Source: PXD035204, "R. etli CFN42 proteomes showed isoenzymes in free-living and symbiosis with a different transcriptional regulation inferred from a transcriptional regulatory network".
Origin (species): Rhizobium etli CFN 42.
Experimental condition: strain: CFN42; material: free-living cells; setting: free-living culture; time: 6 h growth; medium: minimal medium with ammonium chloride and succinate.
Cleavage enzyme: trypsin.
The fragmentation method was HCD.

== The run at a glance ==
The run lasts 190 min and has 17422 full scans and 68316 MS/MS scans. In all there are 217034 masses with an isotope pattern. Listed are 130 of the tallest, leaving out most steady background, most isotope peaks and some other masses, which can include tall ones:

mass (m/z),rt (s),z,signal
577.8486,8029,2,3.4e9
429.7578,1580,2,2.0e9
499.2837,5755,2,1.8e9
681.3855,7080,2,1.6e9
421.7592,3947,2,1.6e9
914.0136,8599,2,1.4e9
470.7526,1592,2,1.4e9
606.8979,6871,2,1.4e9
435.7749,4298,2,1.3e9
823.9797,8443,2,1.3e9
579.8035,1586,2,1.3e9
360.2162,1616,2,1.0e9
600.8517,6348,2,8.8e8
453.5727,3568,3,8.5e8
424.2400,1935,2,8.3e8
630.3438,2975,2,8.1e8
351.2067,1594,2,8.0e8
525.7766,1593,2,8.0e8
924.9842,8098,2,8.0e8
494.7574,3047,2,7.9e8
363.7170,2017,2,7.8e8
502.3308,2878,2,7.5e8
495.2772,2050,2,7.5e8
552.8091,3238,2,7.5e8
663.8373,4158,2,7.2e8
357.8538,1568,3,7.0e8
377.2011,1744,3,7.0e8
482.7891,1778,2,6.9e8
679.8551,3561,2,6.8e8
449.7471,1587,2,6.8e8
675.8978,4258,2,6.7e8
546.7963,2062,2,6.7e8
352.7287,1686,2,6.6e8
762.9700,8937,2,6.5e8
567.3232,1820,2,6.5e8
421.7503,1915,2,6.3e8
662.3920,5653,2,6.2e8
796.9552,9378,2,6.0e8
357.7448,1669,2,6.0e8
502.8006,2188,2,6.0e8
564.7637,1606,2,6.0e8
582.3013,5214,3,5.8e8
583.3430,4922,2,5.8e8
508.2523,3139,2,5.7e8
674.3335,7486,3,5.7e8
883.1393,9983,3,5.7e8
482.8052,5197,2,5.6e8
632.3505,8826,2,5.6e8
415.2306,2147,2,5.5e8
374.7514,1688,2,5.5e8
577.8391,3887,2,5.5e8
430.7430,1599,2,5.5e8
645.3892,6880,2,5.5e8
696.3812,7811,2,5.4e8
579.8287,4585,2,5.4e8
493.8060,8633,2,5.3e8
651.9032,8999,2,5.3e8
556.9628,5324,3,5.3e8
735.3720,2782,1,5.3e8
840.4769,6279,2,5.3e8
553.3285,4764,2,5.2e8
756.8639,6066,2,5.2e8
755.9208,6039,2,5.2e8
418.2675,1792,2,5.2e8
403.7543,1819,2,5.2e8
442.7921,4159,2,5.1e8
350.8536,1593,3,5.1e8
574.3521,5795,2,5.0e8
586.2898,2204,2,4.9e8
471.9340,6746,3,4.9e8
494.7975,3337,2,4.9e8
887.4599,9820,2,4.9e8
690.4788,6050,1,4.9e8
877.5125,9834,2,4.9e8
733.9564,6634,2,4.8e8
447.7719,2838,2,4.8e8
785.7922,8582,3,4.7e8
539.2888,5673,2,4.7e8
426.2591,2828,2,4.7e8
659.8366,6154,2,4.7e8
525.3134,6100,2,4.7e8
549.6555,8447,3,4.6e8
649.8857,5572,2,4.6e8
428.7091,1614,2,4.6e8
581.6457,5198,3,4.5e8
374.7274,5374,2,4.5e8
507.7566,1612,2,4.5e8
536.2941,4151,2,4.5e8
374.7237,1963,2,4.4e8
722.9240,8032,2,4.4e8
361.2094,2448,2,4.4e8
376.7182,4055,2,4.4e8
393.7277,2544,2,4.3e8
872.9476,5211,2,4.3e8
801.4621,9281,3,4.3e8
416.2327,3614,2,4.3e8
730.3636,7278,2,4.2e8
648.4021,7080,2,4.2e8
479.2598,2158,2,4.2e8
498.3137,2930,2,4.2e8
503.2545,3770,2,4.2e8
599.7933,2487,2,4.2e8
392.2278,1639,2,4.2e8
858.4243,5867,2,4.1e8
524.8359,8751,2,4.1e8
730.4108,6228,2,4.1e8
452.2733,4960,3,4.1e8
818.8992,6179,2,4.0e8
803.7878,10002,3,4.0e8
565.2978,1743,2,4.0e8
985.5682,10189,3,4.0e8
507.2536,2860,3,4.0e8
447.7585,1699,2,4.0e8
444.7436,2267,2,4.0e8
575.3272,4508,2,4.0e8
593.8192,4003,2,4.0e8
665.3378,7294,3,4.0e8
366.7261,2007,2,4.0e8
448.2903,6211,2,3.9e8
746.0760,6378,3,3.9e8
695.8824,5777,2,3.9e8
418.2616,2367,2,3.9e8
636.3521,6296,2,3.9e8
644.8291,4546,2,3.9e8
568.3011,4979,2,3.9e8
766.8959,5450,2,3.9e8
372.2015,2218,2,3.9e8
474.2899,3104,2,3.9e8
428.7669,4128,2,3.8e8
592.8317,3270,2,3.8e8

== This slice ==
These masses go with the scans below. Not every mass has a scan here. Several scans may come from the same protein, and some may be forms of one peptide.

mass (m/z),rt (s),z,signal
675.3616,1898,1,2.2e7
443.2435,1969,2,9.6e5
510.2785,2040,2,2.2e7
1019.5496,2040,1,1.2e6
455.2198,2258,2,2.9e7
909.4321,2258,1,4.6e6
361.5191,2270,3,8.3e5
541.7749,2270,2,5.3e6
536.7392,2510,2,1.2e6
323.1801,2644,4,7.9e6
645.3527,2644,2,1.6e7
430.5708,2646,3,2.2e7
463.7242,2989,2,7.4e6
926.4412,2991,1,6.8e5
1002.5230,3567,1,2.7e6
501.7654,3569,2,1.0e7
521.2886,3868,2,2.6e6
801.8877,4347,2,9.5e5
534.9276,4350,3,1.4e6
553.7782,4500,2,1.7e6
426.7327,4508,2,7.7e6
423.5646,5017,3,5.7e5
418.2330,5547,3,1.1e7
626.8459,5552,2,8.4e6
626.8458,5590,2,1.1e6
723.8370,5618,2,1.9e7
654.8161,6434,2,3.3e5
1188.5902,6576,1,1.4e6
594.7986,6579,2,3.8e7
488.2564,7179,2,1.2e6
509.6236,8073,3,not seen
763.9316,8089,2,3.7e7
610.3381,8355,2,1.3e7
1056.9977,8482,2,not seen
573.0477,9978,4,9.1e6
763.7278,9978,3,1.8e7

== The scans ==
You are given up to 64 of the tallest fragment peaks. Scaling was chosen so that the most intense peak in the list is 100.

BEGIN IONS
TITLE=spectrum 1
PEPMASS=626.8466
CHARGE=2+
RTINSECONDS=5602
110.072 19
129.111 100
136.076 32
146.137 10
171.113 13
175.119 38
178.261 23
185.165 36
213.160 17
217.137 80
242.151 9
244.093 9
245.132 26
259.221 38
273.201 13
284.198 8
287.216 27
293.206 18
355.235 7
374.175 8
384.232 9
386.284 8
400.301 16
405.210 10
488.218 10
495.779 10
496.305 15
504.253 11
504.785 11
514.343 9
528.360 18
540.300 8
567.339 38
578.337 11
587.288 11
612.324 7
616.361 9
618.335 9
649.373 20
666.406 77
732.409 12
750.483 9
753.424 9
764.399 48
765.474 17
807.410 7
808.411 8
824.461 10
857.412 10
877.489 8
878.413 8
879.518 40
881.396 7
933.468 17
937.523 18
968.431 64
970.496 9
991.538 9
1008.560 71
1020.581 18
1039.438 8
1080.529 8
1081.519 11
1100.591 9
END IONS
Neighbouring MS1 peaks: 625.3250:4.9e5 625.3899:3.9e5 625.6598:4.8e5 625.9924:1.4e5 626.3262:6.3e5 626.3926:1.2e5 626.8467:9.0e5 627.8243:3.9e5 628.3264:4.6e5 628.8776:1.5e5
What each peak is: {"y1 +R": 175.119, "y4 +HLA": 496.305, "y5 +A": 567.339, "y6 +V": 666.406, "y7 +V": 765.474, "y8 +N": 879.518, "y9 +E": 1008.560, "y9 2+": 504.785, "b2 +MI": 245.132, "b3 +E": 374.175, "b4 +N": 488.218, "b5 +V": 587.288, "y6-NH3": 649.373, "y9-NH3": 991.538, "y9-H2O 2+": 495.779, "a2": 217.137, "precursor-NH3 2+": 618.335, "imm. H": 110.072}
Assignment: MIENVVAHLAR
Reliability: high

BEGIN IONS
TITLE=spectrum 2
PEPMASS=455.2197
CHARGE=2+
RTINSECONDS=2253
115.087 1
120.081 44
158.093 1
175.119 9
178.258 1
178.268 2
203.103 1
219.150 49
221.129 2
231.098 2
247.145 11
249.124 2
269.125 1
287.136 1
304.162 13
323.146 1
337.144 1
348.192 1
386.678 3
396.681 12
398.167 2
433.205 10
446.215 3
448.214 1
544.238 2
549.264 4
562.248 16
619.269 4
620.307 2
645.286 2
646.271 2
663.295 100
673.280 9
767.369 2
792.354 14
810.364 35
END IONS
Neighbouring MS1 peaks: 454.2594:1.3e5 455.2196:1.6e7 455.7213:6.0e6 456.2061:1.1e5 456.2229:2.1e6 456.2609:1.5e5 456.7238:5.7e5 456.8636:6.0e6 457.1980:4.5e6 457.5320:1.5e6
What each peak is: {"y1 +R": 175.119, "y2 +E": 304.162, "y3 +E": 433.205, "y4 +E": 562.248, "y5 +T": 663.295, "y6 +F": 810.364, "b2 +VF": 247.145, "b3 +T": 348.192, "y1-NH3": 158.093, "y2-NH3": 287.136, "y4-H2O": 544.238, "y5-H2O": 645.286, "y5-NH3": 646.271, "y5-H2O 2+": 323.146, "y6-H2O": 792.354, "y6-H2O 2+": 396.681, "a2": 219.150, "precursor-H2O 2+": 446.215, "int(TE-CO)": 203.103, "int(FT-CO)": 221.129, "int(TE)": 231.098, "int(FT)": 249.124, "imm. F": 120.081}
Assignment: VFTEEER
Reliability: high

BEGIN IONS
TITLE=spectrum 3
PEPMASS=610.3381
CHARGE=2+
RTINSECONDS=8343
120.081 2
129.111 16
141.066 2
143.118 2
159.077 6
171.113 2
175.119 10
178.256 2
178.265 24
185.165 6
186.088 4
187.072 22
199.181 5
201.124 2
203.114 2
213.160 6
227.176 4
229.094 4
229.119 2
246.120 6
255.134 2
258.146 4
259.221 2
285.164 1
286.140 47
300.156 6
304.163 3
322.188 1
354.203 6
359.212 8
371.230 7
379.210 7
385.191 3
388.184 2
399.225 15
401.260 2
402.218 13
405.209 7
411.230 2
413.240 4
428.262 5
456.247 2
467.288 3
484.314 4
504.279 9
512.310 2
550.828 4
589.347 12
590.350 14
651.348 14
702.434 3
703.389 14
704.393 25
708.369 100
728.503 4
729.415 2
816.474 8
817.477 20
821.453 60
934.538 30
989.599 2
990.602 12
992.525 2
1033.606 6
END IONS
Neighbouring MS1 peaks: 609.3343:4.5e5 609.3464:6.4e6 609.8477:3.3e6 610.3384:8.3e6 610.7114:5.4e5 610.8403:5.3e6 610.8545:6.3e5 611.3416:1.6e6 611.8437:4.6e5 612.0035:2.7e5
What each peak is: {"y1 +R": 175.119, "y2 +E": 304.163, "y3 +T": 405.209, "y4 +V": 504.279, "y5 +F": 651.348, "y6 +G": 708.369, "y7 +L": 821.453, "y7 2+": 411.230, "y8 +L": 934.538, "y9 +V": 1033.606, "b2 +GE": 187.072, "b3 +V": 286.140, "b4 +L": 399.225, "b5 +L": 512.310, "y3-NH3": 388.184, "a2": 159.077, "a3": 258.146, "a4": 371.230, "a5": 484.314, "int(LG-CO)": 143.118, "int(LG)": 171.113, "int(VL-CO)": 185.165, "int(LL-CO)": 199.181, "int(VT)": 201.124, "int(VL)": 213.160, "int(LL)": 227.176, "int(EV)": 229.119, "imm. F": 120.081}
Assignment: GEVLLGFVTER
Reliability: high

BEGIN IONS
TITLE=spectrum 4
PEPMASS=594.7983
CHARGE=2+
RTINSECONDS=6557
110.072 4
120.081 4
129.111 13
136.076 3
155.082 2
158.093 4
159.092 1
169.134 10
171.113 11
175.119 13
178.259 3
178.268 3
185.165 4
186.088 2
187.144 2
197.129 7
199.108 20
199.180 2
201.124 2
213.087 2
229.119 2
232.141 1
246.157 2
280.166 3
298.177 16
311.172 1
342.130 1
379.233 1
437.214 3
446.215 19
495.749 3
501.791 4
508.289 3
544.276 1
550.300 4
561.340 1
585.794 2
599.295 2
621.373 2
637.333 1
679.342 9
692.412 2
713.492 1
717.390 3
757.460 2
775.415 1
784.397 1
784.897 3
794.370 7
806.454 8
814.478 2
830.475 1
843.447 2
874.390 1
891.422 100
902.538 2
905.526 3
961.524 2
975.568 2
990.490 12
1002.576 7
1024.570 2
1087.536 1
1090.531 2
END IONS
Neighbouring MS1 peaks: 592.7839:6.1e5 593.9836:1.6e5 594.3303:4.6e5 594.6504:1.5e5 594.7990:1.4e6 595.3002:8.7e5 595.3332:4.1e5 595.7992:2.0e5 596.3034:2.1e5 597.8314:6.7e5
What each peak is: {"y1 +R": 175.119, "y3 +FD": 437.214, "y4 +I": 550.300, "y5 +E": 679.342, "y6 +D": 794.370, "y7 +P": 891.422, "y7 2+": 446.215, "y8 +V": 990.490, "y8 2+": 495.749, "y9 +P": 1087.536, "y9 2+": 544.276, "b2 +TP": 199.108, "b3 +V": 298.177, "y1-NH3": 158.093, "y7-NH3": 874.390, "b3-H2O": 280.166, "a2": 171.113, "precursor-H2O 2+": 585.794, "int(PV-CO)": 169.134, "int(PV)": 197.129, "int(PD)": 213.087, "int(PDE)": 342.130, "imm. F": 120.081}
Assignment: TPVPDEIFDR
Reliability: high
Probable co-eluting peptide: NAPVNALGYLR/2 at m/z 594.33, with b2 186.088, y4 508.289, y5 621.373, y6 692.412, y7 806.454, y8 905.526, y9 1002.576

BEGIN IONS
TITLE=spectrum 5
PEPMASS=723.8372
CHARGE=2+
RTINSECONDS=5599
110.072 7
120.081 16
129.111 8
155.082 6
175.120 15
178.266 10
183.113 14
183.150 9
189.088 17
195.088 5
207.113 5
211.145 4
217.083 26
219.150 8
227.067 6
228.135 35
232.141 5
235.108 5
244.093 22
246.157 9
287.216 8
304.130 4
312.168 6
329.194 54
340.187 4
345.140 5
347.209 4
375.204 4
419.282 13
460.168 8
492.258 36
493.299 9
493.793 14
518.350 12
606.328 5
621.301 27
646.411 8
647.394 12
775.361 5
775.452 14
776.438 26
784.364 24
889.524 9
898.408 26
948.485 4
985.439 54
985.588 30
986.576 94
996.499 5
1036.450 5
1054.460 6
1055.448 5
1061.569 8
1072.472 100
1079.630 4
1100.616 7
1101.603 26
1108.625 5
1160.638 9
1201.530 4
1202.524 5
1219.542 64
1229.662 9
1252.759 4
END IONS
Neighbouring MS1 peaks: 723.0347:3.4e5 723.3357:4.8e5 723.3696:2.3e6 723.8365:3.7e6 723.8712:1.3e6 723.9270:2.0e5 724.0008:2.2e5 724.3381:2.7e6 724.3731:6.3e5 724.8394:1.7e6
What each peak is: {"y1 +R": 175.120, "y2 +G": 232.141, "y3 +P": 329.194, "y4 +Y": 492.258, "y5 +E": 621.301, "y6 +Y": 784.364, "y7 +N": 898.408, "y8 +S": 985.439, "y9 +S": 1072.472, "y10 +F": 1219.542, "b3 +GAV": 228.135, "b4 +F": 375.204, "y3-NH3": 312.168, "y9-H2O": 1054.460, "y9-NH3": 1055.448, "y10-H2O": 1201.530, "y10-NH3": 1202.524, "a4": 347.209, "int(PG)": 155.082, "int(FS-CO)": 207.113, "int(FS)": 235.108, "imm. F": 120.081}
Assignment: GAVFSSNYEYPGR
Reliability: high

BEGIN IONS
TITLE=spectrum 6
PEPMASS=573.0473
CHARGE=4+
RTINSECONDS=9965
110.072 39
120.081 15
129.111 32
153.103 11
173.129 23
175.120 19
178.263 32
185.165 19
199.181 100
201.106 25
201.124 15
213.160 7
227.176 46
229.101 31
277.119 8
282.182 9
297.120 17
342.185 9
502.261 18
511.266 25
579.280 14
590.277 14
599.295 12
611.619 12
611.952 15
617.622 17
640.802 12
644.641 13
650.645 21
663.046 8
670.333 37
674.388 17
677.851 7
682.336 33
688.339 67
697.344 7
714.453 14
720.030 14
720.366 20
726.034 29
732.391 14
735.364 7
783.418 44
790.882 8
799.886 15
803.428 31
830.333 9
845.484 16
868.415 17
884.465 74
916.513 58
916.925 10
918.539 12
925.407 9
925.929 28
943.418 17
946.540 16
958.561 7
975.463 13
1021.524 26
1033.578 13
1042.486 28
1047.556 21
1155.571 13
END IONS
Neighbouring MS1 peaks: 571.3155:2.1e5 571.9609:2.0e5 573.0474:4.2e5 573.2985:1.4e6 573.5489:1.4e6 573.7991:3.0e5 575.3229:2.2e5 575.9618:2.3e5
What each peak is: {"y1 +R": 175.120, "y4 +NYF": 599.295, "y5 +A": 670.333, "y6 +L": 783.418, "y7 +T": 884.465, "y8 +H": 1021.524, "y8 2+": 511.266, "y11 2+ +SFV": 677.851, "y12 2+ +D": 735.364, "y13 2+ +E": 799.886, "y14 2+ +H": 868.415, "y14 3+": 579.280, "y15 2+ +D": 925.929, "y15 3+": 617.622, "y16 2+ +V": 975.463, "y16 3+": 650.645, "y17 3+ +L": 688.339, "y18 3+ +L": 726.034, "b2 +IL": 227.176, "y8-H2O 2+": 502.261, "y13-H2O 2+": 790.882, "y15-H2O 2+": 916.925, "a2": 199.181, "int(LV-CO)": 185.165, "int(LV)": 213.160, "imm. H": 110.072, "imm. F": 120.081}
Assignment: ILLVDHEDSFVHTLANYFR
Reliability: high

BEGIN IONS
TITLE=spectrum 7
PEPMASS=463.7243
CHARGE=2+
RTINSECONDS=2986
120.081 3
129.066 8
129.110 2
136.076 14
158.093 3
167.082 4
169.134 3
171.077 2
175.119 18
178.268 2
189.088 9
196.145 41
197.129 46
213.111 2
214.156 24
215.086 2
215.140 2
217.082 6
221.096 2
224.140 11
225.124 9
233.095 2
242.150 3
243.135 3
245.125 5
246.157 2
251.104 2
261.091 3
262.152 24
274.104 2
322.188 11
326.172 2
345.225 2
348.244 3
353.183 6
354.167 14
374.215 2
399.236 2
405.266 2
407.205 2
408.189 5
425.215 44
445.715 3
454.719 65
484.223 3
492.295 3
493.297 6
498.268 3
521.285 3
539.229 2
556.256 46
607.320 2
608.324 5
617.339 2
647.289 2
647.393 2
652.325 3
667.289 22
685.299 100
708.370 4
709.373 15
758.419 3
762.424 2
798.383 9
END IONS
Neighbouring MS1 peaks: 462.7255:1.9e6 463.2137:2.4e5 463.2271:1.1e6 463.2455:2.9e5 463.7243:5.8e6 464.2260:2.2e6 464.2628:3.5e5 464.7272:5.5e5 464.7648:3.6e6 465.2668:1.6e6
What each peak is: {"y1 +R": 175.119, "y2 +S": 262.152, "y3 +Y": 425.215, "y4 +M": 556.256, "y5 +E": 685.299, "y6 +I": 798.383, "b2 +QI": 242.150, "y1-NH3": 158.093, "y2-NH3": 245.125, "y3-H2O": 407.205, "y3-NH3": 408.189, "y4-NH3": 539.229, "y5-H2O": 667.289, "b2-H2O": 224.140, "b2-NH3": 225.124, "b3-H2O": 353.183, "b3-NH3": 354.167, "b4-H2O": 484.223, "b5-H2O": 647.289, "a2": 214.156, "precursor-H2O 2+": 454.719, "int(IE-CO)": 215.140, "int(EM-CO)": 233.095, "int(IE)": 243.135, "int(YS)": 251.104, "int(EM)": 261.091, "imm. Y": 136.076}
Assignment: QIEMYSR
Reliability: high

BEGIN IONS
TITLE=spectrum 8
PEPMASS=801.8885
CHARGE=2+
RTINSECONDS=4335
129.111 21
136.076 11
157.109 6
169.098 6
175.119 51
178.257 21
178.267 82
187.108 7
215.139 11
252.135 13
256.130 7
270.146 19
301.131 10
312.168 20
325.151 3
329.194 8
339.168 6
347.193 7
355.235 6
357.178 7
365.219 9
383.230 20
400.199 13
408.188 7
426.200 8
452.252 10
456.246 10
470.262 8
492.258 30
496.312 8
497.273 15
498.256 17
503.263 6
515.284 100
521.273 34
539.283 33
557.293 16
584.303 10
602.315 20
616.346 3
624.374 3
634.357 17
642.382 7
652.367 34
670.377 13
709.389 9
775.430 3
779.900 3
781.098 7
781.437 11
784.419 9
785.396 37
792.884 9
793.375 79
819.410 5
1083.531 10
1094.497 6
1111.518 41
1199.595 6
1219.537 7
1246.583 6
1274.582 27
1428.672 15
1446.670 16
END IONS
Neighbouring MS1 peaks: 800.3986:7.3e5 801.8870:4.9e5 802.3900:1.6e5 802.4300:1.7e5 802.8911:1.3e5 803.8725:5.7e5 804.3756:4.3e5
Relative to scan 5, the neutral mass is about 156.10 Da heavier. Shared peaks include scan 5's y1, y3, y4 and y10.
What each peak is: {"y1 +R": 175.119, "y3 +PG": 329.194, "y4 +Y": 492.258, "y10": 1219.537, "y13 +GAV": 1446.670, "b8": 819.410, "b10 +YE": 1111.518, "b11 +Y": 1274.582, "y1-H2O": 157.109, "y3-NH3": 312.168, "b10-NH3": 1094.497, "a10": 1083.531, "a11": 1246.583, "precursor-H2O 2+": 792.884, "precursor-NH3 2+": 793.375, "imm. Y": 136.076}
Assignment: RGAVFSSNYEYPGR
Reliability: fairly high

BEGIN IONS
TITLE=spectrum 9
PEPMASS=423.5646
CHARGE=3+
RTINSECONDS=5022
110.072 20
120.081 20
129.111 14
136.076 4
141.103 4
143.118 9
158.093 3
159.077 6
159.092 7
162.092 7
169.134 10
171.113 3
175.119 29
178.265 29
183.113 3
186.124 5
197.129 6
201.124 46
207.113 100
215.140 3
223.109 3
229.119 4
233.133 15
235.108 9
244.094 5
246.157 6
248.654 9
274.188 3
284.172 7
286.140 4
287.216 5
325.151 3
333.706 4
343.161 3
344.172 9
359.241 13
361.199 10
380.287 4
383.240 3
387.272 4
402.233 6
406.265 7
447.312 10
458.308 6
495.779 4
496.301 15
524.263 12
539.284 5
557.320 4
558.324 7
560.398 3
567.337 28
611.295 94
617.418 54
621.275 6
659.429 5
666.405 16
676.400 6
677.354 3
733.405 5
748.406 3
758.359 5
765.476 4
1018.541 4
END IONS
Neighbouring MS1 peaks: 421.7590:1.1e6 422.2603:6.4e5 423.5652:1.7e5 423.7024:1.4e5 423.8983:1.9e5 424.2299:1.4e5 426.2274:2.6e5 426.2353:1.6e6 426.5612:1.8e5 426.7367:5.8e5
Compared with scan 1, this peptide measures about 15.99 Da heavier. Shared peaks include that scan's y1, y4, y5, y6 and y7.
What each peak is: {"y1 +R": 175.119, "y2 +A": 246.157, "y3 +L": 359.241, "y4 +H": 496.301, "y4 2+": 248.654, "y5 +A": 567.337, "y5 2+": 284.172, "y6 +V": 666.405, "y6 2+": 333.706, "y7 +V": 765.476, "y7 2+": 383.240, "y1-NH3": 158.093, "y9-H2O 2+": 495.779, "b2-CH4SO": 197.129, "b5-CH4SO": 539.284, "a2": 233.133, "precursor-CH4SO 3+": 402.233, "int(ENV-H2O)": 325.151, "int(ENV)": 343.161, "imm. H": 110.072}
Assignment: M(+15.99)IENVVAHLAR
Reliability: high

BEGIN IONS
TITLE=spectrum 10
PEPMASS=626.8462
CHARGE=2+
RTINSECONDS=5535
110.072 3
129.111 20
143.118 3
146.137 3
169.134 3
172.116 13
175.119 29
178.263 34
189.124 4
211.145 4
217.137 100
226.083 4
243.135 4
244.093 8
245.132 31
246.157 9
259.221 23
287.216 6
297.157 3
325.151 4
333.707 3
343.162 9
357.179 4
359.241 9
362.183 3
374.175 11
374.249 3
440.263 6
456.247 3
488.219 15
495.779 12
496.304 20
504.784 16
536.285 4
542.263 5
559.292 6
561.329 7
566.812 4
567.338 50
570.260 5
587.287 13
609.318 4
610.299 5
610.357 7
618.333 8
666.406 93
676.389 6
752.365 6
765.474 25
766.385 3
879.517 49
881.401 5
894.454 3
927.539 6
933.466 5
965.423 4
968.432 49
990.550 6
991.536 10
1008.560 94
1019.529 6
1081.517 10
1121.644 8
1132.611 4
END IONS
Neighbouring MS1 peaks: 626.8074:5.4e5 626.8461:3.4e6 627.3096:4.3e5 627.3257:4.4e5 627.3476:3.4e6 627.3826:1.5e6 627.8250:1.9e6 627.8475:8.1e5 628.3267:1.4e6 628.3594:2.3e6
The same precursor as scan 1. The peaks in common include that scan's y1, y4, y5, y6, y7, y8, y9 and y9 2+.
What each peak is: {"y1 +R": 175.119, "y2 +A": 246.157, "y3 +L": 359.241, "y4 +H": 496.304, "y5 +A": 567.338, "y6 +V": 666.406, "y6 2+": 333.707, "y7 +V": 765.474, "y8 +N": 879.517, "y8 2+": 440.263, "y9 +E": 1008.560, "y9 2+": 504.784, "y10 +I": 1121.644, "y10 2+": 561.329, "b2 +MI": 245.132, "b3 +E": 374.175, "b4 +N": 488.219, "b5 +V": 587.287, "b8 +VAH": 894.454, "y9-H2O": 990.550, "y9-NH3": 991.536, "y9-H2O 2+": 495.779, "b5-NH3": 570.260, "a2": 217.137, "a5": 559.292, "precursor-NH3 2+": 618.333, "int(EN-H2O)": 226.083, "int(IE)": 243.135, "int(EN)": 244.093, "int(ENV-H2O)": 325.151, "int(ENV)": 343.162, "int(IEN)": 357.179, "int(IENV)": 456.247, "imm. H": 110.072}
Assignment: MIENVVAHLAR
Reliability: high

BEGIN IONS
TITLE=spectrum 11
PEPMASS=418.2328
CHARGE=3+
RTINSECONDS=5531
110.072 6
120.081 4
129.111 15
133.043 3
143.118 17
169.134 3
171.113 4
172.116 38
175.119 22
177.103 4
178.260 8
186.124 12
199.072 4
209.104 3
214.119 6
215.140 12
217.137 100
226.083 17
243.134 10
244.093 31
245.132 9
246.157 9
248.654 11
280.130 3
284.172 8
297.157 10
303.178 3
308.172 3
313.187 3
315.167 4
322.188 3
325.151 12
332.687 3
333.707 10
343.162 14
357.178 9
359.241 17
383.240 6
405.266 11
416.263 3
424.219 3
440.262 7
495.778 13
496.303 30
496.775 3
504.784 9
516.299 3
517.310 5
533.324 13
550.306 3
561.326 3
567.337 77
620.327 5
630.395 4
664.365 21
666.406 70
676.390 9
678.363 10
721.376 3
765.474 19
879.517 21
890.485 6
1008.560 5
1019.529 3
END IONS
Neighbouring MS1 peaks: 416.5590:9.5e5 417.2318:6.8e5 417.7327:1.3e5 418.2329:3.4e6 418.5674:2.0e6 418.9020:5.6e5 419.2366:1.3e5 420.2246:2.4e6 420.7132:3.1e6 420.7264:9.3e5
Same neutral mass as scan 10, in a different charge state and at about the same time. Recurring here: that scan's y6, y6 2+, y7, y8, y8 2+, y9, y9 2+ and y10 2+.
What each peak is: {"y1 +R": 175.119, "y2 +A": 246.157, "y3 +L": 359.241, "y4 +H": 496.303, "y4 2+": 248.654, "y5 +A": 567.337, "y5 2+": 284.172, "y6 +V": 666.406, "y6 2+": 333.707, "y7 +V": 765.474, "y7 2+": 383.240, "y8 +N": 879.517, "y8 2+": 440.262, "y9 +E": 1008.560, "y9 2+": 504.784, "y10 2+ +I": 561.326, "b2 +MI": 245.132, "y5-NH3": 550.306, "y9-H2O 2+": 495.778, "a2": 217.137, "int(VA-CO)": 143.118, "int(VA)": 171.113, "int(NV-CO)": 186.124, "int(AH)": 209.104, "int(NV)": 214.119, "int(IE-CO)": 215.140, "int(EN-H2O)": 226.083, "int(IE)": 243.134, "int(EN)": 244.093, "int(VAH)": 308.172, "int(NVV)": 313.187, "int(AHL)": 322.188, "int(ENV-H2O)": 325.151, "int(ENV)": 343.162, "int(IEN)": 357.178, "imm. H": 110.072}
Assignment: MIENVVAHLAR
Reliability: high

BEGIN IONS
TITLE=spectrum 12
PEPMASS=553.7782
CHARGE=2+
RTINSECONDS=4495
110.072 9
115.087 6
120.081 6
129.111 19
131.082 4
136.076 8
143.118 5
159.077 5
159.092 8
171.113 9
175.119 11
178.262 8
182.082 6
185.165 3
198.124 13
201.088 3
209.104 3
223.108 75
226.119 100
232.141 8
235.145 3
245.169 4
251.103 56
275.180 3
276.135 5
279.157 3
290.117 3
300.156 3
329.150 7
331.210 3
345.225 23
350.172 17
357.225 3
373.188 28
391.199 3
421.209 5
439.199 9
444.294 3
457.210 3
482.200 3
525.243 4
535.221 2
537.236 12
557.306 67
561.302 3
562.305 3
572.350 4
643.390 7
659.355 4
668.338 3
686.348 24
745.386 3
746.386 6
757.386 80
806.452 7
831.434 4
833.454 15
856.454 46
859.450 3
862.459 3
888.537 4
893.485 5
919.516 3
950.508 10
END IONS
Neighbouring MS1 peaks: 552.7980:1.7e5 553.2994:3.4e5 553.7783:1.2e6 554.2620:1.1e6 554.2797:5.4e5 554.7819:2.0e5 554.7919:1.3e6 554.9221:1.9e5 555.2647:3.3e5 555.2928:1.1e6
What each peak is: {"y1 +R": 175.119, "y2 +G": 232.141, "y3 +L": 345.225, "y5 +PD": 557.306, "y5 2+": 279.157, "y6 +E": 686.348, "y7 +A": 757.386, "y8 +V": 856.454, "b2 +SY": 251.103, "b3 +V": 350.172, "b4 +A": 421.209, "y6-H2O": 668.338, "a2": 223.108, "int(VA-CO)": 143.118, "int(VA)": 171.113, "int(AE)": 201.088, "int(VAE)": 300.156, "imm. Y": 136.076}
Assignment: SYVAEPDLGR
Reliability: high

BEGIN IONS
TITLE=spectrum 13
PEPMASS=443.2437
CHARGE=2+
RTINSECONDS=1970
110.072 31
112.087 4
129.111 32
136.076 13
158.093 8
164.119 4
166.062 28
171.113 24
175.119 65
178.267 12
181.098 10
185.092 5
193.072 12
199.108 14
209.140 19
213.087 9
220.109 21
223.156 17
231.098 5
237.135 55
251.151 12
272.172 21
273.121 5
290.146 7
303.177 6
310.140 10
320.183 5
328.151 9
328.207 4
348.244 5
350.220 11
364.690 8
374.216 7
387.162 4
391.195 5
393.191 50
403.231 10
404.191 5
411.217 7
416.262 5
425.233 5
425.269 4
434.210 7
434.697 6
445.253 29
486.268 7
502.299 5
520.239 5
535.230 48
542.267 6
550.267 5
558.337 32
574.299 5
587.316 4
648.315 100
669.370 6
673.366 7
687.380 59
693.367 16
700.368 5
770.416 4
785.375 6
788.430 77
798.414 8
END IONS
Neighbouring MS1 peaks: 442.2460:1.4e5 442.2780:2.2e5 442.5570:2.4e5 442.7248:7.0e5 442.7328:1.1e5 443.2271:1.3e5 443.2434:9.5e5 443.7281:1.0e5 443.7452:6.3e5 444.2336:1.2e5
What each peak is: {"y1 +R": 175.119, "y3 +QA": 374.216, "y4 +A": 445.253, "y5 +I": 558.337, "y6 +E": 687.380, "y7 +T": 788.430, "b2 +PT": 199.108, "b3 +E": 328.151, "y1-NH3": 158.093, "y6-H2O": 669.370, "y7-H2O": 770.416, "b2-H2O": 181.098, "b3-H2O": 310.140, "a2": 171.113, "imm. R-NH3": 112.087}
Assignment: PTEIAQAR
Reliability: high

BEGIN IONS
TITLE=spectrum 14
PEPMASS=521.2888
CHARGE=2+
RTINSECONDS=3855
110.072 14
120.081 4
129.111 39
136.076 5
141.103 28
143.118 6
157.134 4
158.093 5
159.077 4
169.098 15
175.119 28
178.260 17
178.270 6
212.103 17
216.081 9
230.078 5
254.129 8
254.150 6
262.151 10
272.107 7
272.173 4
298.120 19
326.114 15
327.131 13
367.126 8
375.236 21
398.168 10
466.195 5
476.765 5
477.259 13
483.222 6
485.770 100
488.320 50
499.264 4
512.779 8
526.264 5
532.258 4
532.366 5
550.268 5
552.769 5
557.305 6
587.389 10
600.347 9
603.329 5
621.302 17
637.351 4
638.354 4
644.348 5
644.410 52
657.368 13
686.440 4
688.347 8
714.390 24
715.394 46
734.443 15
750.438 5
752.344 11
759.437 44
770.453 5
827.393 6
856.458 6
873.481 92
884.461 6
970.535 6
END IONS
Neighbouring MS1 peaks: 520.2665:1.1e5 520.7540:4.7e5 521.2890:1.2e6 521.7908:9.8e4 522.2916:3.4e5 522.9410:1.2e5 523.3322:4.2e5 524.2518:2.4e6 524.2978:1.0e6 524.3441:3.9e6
What each peak is: {"y1 +R": 175.119, "y2 +S": 262.151, "y3 +L": 375.236, "y4 +I": 488.320, "y5 +V": 587.389, "y6 +G": 644.410, "y7 +D": 759.437, "y8 +N": 873.481, "y9 +P": 970.535, "y9 2+": 485.770, "b2 +AP": 169.098, "b4 +ND": 398.168, "y1-NH3": 158.093, "y8-NH3": 856.458, "y9-H2O 2+": 476.765, "y9-NH3 2+": 477.259, "a2": 141.103, "precursor-NH3 2+": 512.779, "int(PN)": 212.103, "int(ND)": 230.078, "int(PND)": 327.131, "int(PNDGV)": 483.222}
Assignment: APNDGVILSR
Reliability: high

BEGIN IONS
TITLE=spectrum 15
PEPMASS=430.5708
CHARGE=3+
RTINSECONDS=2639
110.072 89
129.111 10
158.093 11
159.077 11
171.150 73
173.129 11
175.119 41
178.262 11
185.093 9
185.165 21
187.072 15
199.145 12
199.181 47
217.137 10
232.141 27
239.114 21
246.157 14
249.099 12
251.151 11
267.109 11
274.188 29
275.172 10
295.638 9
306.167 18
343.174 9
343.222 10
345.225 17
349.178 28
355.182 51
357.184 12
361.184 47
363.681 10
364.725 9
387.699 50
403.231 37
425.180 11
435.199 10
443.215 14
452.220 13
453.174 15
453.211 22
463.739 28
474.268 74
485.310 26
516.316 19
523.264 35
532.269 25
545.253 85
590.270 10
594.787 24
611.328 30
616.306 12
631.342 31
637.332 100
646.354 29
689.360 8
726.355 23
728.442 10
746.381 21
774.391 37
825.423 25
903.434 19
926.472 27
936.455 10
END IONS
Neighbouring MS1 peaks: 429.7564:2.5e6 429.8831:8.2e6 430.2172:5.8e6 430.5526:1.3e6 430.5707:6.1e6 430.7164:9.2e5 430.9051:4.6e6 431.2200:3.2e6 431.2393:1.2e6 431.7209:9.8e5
What each peak is: {"y1 +R": 175.119, "y2 +G": 232.141, "y3 +E": 361.184, "y4 +I": 474.268, "y5 +H": 611.328, "y5 2+": 306.167, "y6 +D": 726.355, "y6 2+": 363.681, "y7 +V": 825.423, "y8 +T": 926.472, "y8 2+": 463.739, "y9 2+ +H": 532.269, "y9 3+": 355.182, "y1-NH3": 158.093, "y3-H2O": 343.174, "y9-H2O 2+": 523.264, "a2": 199.181, "int(HTVD)": 453.211, "imm. H": 110.072}
Assignment: LIHTVDHIEGR
Reliability: high

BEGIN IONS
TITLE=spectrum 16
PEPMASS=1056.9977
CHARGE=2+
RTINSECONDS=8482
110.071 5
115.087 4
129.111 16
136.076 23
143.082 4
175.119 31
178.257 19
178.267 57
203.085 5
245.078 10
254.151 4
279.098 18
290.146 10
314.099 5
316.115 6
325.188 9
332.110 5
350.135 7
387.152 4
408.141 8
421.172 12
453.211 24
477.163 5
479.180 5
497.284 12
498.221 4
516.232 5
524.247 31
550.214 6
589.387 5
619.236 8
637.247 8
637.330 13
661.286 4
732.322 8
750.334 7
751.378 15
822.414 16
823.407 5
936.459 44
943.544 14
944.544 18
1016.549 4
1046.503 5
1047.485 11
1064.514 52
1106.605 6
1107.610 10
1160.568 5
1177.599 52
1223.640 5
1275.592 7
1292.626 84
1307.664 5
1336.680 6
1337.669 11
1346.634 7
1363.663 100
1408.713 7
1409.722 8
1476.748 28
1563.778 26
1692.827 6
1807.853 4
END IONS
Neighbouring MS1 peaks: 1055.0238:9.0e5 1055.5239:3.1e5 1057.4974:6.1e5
What each peak is: {"y1 +R": 175.119, "y2 +D": 290.146, "y3 +Y": 453.211, "y4 +A": 524.247, "y5 +L": 637.330, "y6 +N": 751.378, "y7 +A": 822.414, "y8 +N": 936.459, "y9 +Q": 1064.514, "y10 +L": 1177.599, "y11 +D": 1292.626, "y12 +A": 1363.663, "y13 +L": 1476.748, "y14 +S": 1563.778, "y15 +E": 1692.827, "y16 +D": 1807.853, "b2 +AA": 143.082, "b4 +YD": 421.172, "b5 +E": 550.214, "b6 +S": 637.247, "b7 +L": 750.334, "y9-H2O": 1046.503, "y9-NH3": 1047.485, "y10-NH3": 1160.568, "y11-NH3": 1275.592, "y12-NH3": 1346.634, "b6-H2O": 619.236, "b7-H2O": 732.322, "a2": 115.087, "int(DE)": 245.078, "int(YD)": 279.098, "int(DES-H2O)": 314.099, "int(DES)": 332.110, "int(AYD)": 350.135, "int(YDE)": 408.141, "int(AYDE)": 479.180, "imm. Y": 136.076}
Assignment: AAYDESLADLQNANLAYDR
Reliability: high

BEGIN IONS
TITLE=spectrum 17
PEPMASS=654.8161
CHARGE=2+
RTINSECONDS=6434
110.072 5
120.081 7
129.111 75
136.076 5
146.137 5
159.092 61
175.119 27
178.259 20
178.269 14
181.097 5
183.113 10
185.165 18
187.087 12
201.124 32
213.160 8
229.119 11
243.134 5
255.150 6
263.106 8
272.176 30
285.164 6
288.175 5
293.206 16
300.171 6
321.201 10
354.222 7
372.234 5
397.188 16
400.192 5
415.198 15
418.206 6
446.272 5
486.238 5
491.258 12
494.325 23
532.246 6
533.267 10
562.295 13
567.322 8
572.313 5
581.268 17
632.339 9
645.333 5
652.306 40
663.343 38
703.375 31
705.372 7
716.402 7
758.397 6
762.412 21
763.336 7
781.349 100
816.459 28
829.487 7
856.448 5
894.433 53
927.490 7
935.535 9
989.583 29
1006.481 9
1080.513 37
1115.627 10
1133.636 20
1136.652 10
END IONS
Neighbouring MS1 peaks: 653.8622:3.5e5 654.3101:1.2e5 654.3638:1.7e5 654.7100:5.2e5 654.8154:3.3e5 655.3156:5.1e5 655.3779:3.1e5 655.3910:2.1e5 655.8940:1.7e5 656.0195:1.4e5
What each peak is: {"y1 +R": 175.119, "y3 +NE": 418.206, "y4 +Y": 581.268, "y5 +A": 652.306, "y6 +E": 781.349, "y7 +I": 894.433, "y8 +W": 1080.513, "b2 +EV": 229.119, "b3 +W": 415.198, "y3-H2O": 400.192, "y6-H2O": 763.336, "y8-NH3 2+": 532.246, "b3-H2O": 397.188, "a2": 201.124, "int(IE)": 243.134, "int(WI-CO)": 272.176, "int(WI)": 300.171, "imm. Y": 136.076, "imm. W": 159.092}
Assignment: EVWIEAYNER
Reliability: high

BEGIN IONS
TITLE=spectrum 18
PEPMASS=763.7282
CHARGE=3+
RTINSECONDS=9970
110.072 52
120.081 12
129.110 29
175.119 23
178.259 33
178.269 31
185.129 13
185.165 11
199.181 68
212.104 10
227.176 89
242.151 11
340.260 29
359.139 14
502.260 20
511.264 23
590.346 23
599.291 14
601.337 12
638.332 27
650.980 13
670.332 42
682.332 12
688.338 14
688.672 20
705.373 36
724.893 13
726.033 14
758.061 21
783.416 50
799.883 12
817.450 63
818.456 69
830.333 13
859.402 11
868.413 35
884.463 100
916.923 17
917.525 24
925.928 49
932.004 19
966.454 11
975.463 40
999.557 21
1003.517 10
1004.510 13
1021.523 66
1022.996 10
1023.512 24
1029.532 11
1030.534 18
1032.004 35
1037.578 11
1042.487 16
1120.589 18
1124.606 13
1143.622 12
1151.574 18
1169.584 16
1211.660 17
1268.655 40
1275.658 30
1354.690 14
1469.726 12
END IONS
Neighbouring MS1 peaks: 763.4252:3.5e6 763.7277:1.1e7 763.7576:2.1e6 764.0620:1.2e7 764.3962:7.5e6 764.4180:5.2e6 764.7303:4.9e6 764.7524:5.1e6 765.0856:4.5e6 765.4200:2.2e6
Same neutral mass as scan 6, in a different charge state and at about the same time. The peaks in common include that scan's y8, y8 2+, y13 2+, y14 2+, y15 2+, y16 2+, y17 3+ and y18 3+.
What each peak is: {"y1 +R": 175.119, "y4 +NYF": 599.291, "y5 +A": 670.332, "y6 +L": 783.416, "y7 +T": 884.463, "y8 +H": 1021.523, "y8 2+": 511.264, "y9 +V": 1120.589, "y11 +SF": 1354.690, "y12 +D": 1469.726, "y13 2+ +E": 799.883, "y14 2+ +H": 868.413, "y15 2+ +D": 925.928, "y16 2+ +V": 975.463, "y17 2+ +L": 1032.004, "y17 3+": 688.338, "y18 3+ +L": 726.033, "b2 +IL": 227.176, "b3 +L": 340.260, "b10": 1169.584, "b11 +V": 1268.655, "y8-H2O": 1003.517, "y8-H2O 2+": 502.260, "y14-H2O 2+": 859.402, "y15-H2O 2+": 916.923, "y16-H2O 2+": 966.454, "y17-H2O 2+": 1022.996, "b9-H2O": 1004.510, "b10-H2O": 1151.574, "a2": 199.181, "int(LA)": 185.129, "imm. H": 110.072, "imm. F": 120.081, "y17 3+ iso1": 688.672}
Assignment: ILLVDHEDSFVHTLANYFR
Reliability: high

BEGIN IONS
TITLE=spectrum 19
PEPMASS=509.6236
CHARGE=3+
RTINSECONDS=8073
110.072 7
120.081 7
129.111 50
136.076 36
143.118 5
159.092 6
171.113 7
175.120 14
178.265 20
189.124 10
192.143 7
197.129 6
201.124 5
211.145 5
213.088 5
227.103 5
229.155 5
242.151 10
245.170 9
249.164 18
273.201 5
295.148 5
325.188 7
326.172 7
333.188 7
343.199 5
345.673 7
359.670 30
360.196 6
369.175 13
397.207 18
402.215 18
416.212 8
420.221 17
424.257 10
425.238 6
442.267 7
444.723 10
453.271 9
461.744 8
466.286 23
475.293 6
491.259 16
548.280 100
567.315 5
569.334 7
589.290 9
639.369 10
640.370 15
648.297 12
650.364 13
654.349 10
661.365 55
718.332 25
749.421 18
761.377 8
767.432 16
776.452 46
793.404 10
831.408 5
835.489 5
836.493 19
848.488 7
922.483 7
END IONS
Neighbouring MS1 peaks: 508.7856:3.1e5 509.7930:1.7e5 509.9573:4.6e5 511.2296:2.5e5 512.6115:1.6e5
What each peak is: {"y1 +R": 175.120, "y3 +SA": 333.188, "y4 +S": 420.221, "y5 +A": 491.259, "y6 +G": 548.280, "y7 +L": 661.365, "b2 +LQ": 242.151, "b3 +T": 343.199, "b4 +V": 442.267, "b6 +PD": 654.349, "b7 +L": 767.432, "y4-H2O": 402.215, "b3-H2O": 325.188, "b3-NH3": 326.172, "b4-H2O": 424.257, "b4-NH3": 425.238, "b7-H2O": 749.421, "b8-H2O": 848.488}
Assignment: LQTVPDLVLGASSAR
Reliability: high

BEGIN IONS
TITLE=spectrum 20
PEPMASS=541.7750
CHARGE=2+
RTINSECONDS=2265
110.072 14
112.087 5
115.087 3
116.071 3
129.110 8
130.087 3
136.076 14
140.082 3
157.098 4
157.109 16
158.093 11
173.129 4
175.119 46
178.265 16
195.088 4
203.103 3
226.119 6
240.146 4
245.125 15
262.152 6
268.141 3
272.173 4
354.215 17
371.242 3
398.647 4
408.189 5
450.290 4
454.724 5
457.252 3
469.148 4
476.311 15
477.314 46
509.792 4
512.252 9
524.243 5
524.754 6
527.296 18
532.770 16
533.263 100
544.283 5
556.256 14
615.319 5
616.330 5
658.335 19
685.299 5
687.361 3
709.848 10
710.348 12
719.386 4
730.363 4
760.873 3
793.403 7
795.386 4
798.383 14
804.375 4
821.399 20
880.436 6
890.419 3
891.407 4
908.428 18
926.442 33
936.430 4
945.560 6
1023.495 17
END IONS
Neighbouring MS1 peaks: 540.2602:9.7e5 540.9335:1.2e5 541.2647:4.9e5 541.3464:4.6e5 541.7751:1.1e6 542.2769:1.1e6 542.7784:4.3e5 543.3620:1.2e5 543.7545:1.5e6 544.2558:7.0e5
Against scan 7, the neutral mass is about 156.10 Da heavier. Shared peaks include that scan's y1, y2, y4, y5 and y6.
What each peak is: {"y1 +R": 175.119, "y2 +S": 262.152, "y4 +MY": 556.256, "y5 +E": 685.299, "y6 +I": 798.383, "y7 +Q": 926.442, "b4": 527.296, "b5 +M": 658.335, "b6 +Y": 821.399, "b7 +S": 908.428, "b7 2+": 454.724, "y1-H2O": 157.109, "y1-NH3": 158.093, "y2-NH3": 245.125, "y3-NH3": 408.189, "b2-NH3": 268.141, "b6-NH3": 804.375, "b7-H2O": 890.419, "b7-NH3": 891.407, "a6": 793.403, "a7": 880.436, "precursor-H2O 2+": 532.770, "precursor-NH3 2+": 533.263, "imm. R-NH3": 112.087, "imm. Y": 136.076}
Assignment: RQIEMYSR
Reliability: high

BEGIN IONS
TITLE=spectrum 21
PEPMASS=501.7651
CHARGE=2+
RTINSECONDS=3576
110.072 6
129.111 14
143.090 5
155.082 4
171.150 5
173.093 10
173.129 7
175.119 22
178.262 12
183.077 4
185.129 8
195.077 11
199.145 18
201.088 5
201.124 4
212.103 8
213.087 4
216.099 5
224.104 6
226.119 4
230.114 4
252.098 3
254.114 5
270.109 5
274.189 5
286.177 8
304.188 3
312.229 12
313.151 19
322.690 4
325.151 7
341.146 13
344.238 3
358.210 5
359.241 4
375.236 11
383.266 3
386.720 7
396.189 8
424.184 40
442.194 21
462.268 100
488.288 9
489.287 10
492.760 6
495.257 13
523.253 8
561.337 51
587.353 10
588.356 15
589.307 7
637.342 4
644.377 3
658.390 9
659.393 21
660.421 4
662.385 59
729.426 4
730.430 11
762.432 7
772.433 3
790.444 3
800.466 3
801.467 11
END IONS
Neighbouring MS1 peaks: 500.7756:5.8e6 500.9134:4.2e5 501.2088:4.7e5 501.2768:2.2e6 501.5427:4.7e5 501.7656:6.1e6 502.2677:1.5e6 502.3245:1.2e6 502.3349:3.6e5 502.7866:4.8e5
What each peak is: {"y1 +R": 175.119, "y2 +V": 274.189, "y3 +T": 375.236, "y4 +S": 462.268, "y5 +V": 561.337, "y6 +T": 662.385, "y8 +GA": 790.444, "b2 +(-17.03)-QT": 213.087, "b3 +G": 270.109, "b4 +A": 341.146, "b5 +T": 442.194, "y3-NH3": 358.210, "y6-H2O": 644.377, "y6-H2O 2+": 322.690, "y8-H2O": 772.433, "y8-H2O 2+": 386.720, "b2-H2O": 195.077, "b3-H2O": 252.098, "b5-H2O": 424.184, "b6-H2O": 523.253, "a4": 313.151, "precursor-H2O 2+": 492.760, "int(AT-H2O)": 155.082, "int(AT)": 173.093, "int(TV-CO)": 173.129, "int(TV)": 201.124, "int(TGA-H2O)": 212.103, "int(TGA)": 230.114}
Assignment: (-17.03)-QTGATVSTVR
Reliability: high
Probable co-eluting peptide: EAAAAVELAR/2 at m/z 500.78, with b2 201.088, y3 359.241, y4 488.288, y5 587.353, y6 658.390, y7 729.426, y8 800.466

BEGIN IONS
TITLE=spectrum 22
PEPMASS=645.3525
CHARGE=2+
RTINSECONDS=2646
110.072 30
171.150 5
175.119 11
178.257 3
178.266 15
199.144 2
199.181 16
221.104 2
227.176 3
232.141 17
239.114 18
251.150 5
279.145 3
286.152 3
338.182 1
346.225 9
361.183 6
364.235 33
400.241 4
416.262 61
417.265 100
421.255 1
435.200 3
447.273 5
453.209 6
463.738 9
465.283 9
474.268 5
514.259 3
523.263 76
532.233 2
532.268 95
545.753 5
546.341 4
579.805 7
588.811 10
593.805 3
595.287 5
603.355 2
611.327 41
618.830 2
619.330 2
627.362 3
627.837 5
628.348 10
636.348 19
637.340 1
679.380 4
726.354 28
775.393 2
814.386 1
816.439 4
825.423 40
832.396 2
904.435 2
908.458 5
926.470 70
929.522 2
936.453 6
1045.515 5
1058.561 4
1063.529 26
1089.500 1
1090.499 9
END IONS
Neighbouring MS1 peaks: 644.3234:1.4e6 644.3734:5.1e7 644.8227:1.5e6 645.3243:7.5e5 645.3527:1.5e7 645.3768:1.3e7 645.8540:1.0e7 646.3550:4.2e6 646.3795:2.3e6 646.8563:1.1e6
The same neutral mass as scan 15, in a different charge state and at about the same time. Shared peaks include scan 15's y3, y4, y5, y6, y7, y8, y8 2+ and y9 2+.
What each peak is: {"y1 +R": 175.119, "y2 +G": 232.141, "y3 +E": 361.183, "y4 +I": 474.268, "y5 +H": 611.327, "y6 +D": 726.354, "y7 +V": 825.423, "y8 +T": 926.470, "y8 2+": 463.738, "y9 +H": 1063.529, "y9 2+": 532.268, "y10 2+ +I": 588.811, "b2 +LI": 227.176, "b3 +H": 364.235, "b4 +T": 465.283, "b6 +VD": 679.380, "b7 +H": 816.439, "b8 +I": 929.522, "b9 +E": 1058.561, "y8-H2O": 908.458, "y9-H2O": 1045.515, "y9-H2O 2+": 523.263, "y10-H2O 2+": 579.805, "b3-H2O": 346.225, "b4-H2O": 447.273, "b5-H2O": 546.341, "a2": 199.181, "precursor-H2O 2+": 636.348, "int(HT-H2O)": 221.104, "int(HT)": 239.114, "int(IH)": 251.150, "int(HTV)": 338.182, "int(HTVD)": 453.209, "imm. H": 110.072}
Assignment: LIHTVDHIEGR
Reliability: high

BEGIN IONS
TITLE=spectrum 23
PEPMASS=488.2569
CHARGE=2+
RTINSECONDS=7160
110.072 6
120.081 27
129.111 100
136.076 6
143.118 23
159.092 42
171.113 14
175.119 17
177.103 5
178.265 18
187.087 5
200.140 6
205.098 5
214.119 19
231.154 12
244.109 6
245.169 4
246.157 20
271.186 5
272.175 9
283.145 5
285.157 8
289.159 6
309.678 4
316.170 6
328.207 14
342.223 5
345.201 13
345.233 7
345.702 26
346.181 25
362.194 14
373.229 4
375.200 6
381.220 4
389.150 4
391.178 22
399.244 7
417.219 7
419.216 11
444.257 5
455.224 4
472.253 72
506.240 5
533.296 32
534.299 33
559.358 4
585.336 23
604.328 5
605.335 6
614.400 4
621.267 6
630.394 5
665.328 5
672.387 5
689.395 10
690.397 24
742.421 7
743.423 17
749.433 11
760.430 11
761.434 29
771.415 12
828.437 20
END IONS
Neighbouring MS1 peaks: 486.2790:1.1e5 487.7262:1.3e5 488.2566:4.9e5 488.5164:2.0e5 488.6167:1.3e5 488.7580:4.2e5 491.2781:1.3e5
What each peak is: {"y1 +R": 175.119, "y2 +A": 246.157, "y3 +E": 375.200, "y4 +P": 472.253, "y5 +L": 585.336, "y6 +W": 771.415, "y7 +G": 828.437, "b2 +FG": 205.098, "b3 +W": 391.178, "y4-NH3": 455.224, "b2-H2O": 187.087, "a2": 177.103, "imm. F": 120.081, "imm. W": 159.092}
Assignment: FGWLPEAR
Reliability: high

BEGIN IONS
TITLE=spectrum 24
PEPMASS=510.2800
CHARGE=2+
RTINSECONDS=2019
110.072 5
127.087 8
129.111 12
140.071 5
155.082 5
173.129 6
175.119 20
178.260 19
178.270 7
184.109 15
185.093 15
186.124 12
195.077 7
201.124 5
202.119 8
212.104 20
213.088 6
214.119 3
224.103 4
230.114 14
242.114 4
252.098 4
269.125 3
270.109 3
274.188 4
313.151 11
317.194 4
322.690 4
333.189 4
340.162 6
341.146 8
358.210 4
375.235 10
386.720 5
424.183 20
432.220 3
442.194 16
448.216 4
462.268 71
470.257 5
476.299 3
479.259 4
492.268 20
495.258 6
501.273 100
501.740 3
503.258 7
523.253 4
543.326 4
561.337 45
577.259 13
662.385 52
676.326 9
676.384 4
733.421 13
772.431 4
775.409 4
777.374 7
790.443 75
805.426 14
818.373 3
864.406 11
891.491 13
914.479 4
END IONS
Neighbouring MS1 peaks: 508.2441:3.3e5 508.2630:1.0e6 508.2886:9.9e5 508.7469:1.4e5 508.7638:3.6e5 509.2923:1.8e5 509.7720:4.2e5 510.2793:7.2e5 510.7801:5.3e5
Relative to scan 21, the neutral mass is about 17.03 Da heavier. The peaks in common include that scan's y1, y2, y3, y4, y5, y6 and y8. Moved by the same mass: that scan's b2 to 230.114.
What each peak is: {"y1 +R": 175.119, "y2 +V": 274.188, "y3 +T": 375.235, "y4 +S": 462.268, "y5 +V": 561.337, "y6 +T": 662.385, "y7 +A": 733.421, "y8 +G": 790.443, "y9 +T": 891.491, "b2 +QT": 230.114, "y3-NH3": 358.210, "y5-H2O": 543.326, "y6-H2O 2+": 322.690, "y8-H2O": 772.431, "y8-H2O 2+": 386.720, "b2-H2O": 212.104, "b2-NH3": 213.088, "b3-H2O": 269.125, "b3-NH3": 270.109, "b4-H2O": 340.162, "b4-NH3": 341.146, "b5-NH3": 442.194, "a2": 202.119, "precursor-H2O 2+": 501.273, "int(TV-CO)": 173.129, "int(TV)": 201.124}
Assignment: QTGATVSTVR
Reliability: high

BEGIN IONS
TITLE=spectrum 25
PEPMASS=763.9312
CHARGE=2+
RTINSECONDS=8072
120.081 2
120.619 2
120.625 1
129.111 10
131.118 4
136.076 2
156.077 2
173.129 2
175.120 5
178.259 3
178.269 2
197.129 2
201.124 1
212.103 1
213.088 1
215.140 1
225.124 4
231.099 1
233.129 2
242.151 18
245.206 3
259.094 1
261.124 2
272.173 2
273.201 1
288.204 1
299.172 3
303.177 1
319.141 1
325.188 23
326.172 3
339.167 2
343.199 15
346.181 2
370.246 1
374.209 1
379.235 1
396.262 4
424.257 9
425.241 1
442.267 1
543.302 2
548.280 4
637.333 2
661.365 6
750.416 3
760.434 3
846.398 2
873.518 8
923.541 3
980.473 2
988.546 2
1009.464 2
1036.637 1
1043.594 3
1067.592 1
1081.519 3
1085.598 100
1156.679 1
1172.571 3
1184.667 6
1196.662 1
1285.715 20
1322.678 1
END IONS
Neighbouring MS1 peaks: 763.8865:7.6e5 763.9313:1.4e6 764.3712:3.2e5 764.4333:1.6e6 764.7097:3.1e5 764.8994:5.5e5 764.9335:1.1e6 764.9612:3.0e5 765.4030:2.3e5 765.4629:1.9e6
The same neutral mass as scan 19, at another charge and at about the same time. Shared peaks include scan 19's b2, b3, b4, y1, y6 and y7.
What each peak is: {"y1 +R": 175.120, "y6": 548.280, "y7 +L": 661.365, "y8 +V": 760.434, "y9 +L": 873.518, "y10 +D": 988.546, "y11 +P": 1085.598, "y11 2+": 543.302, "y12 +V": 1184.667, "y13 +T": 1285.715, "b2 +LQ": 242.151, "b3 +T": 343.199, "b4 +V": 442.267, "y11-H2O": 1067.592, "b2-NH3": 225.124, "b3-H2O": 325.188, "b3-NH3": 326.172, "b4-H2O": 424.257, "b4-NH3": 425.241, "int(TV-CO)": 173.129, "int(VP)": 197.129, "int(TV)": 201.124, "int(PD)": 213.088}
Assignment: LQTVPDLVLGASSAR
Reliability: high

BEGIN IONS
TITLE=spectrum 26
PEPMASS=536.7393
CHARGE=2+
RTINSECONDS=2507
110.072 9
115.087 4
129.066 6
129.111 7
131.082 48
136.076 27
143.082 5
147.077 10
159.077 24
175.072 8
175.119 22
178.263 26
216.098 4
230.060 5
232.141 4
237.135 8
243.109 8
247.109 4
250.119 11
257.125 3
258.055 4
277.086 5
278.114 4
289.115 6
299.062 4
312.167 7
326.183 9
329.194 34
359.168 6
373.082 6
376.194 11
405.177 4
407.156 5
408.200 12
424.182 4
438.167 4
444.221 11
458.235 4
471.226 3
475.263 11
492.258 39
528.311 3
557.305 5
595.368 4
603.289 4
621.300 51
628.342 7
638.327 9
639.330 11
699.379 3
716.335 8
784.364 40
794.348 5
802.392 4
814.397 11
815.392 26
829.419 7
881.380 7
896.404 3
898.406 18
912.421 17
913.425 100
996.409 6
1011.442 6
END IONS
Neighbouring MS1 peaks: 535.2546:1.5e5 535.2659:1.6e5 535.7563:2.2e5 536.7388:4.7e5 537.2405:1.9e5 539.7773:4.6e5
Compared with scan 5, this peptide measures about 374.20 Da lighter. The peaks in common include scan 5's y1, y2, y3, y4, y5, y6 and y7.
What each peak is: {"y1 +R": 175.119, "y2 +G": 232.141, "y3 +P": 329.194, "y4 +Y": 492.258, "y5 +E": 621.300, "y6 +Y": 784.364, "y7 +N": 898.406, "b2 +SS": 175.072, "b3 +N": 289.115, "y3-NH3": 312.167, "y5-H2O": 603.289, "y7-NH3": 881.380, "a2": 147.077, "int(NYE)": 407.156, "imm. Y": 136.076}
Assignment: SSNYEYPGR
Reliability: high

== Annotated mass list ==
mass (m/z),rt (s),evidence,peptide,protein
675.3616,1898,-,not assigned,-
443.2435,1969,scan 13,PTEIAQAR,"Probable protein secretion protein, HlyD family (Q2K572)"
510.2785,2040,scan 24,QTGATVSTVR,trpE
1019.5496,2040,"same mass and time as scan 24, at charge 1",QTGATVSTVR,trpE
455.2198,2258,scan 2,VFTEEER,trpE
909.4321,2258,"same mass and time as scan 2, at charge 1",VFTEEER,trpE
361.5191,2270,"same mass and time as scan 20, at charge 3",RQIEMYSR,trpE
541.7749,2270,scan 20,RQIEMYSR,trpE
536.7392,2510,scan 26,SSNYEYPGR,trpE
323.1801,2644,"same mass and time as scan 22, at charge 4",LIHTVDHIEGR,trpE
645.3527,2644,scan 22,LIHTVDHIEGR,trpE
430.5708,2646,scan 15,LIHTVDHIEGR,trpE
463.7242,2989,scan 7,QIEMYSR,trpE
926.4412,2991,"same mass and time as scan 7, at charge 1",QIEMYSR,trpE
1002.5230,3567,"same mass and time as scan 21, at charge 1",(-17.03)-QTGATVSTVR,trpE
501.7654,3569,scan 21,(-17.03)-QTGATVSTVR,trpE
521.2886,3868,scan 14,APNDGVILSR,"Probable protein secretion protein, HlyD family (Q2K572)"
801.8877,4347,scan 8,RGAVFSSNYEYPGR,trpE
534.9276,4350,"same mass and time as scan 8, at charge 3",RGAVFSSNYEYPGR,trpE
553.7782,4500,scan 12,SYVAEPDLGR,"Probable protein secretion protein, HlyD family (Q2K572)"
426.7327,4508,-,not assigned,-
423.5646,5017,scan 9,M(+15.99)IENVVAHLAR,trpE
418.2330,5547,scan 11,MIENVVAHLAR,trpE
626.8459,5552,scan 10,MIENVVAHLAR,trpE
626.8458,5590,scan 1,MIENVVAHLAR,trpE
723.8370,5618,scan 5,GAVFSSNYEYPGR,trpE
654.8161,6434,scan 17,EVWIEAYNER,trpE
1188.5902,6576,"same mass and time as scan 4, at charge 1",TPVPDEIFDR,trpE
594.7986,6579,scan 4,TPVPDEIFDR,trpE
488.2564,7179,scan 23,FGWLPEAR,"Probable protein secretion protein, HlyD family (Q2K572)"
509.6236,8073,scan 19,LQTVPDLVLGASSAR,trpE
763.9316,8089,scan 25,LQTVPDLVLGASSAR,trpE
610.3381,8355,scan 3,GEVLLGFVTER,trpE
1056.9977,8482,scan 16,AAYDESLADLQNANLAYDR,"Probable protein secretion protein, HlyD family (Q2K572)"
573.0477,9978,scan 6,ILLVDHEDSFVHTLANYFR,trpE
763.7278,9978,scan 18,ILLVDHEDSFVHTLANYFR,trpE

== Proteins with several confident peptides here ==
- Scans 1, 2, 3, 4, 5, 6, 7, 8, 9, 10, 11, 15, 17, 18, 19, 20, 21, 22, 24, 25 and 26: 14 peptides of Anthranilate synthase (trpE, Q2K5P4). These scans cover residues 45-58, 79-114, 126-132, 385-403, 531-569 and 712-722 of its 729 residues.
- Scans 12, 13, 14, 16 and 23: 5 peptides of Probable protein secretion protein, HlyD family (RHE_CH03250, Q2K572). These scans cover residues 28-35, 111-137, 213-222 and 249-258 of its 337 residues.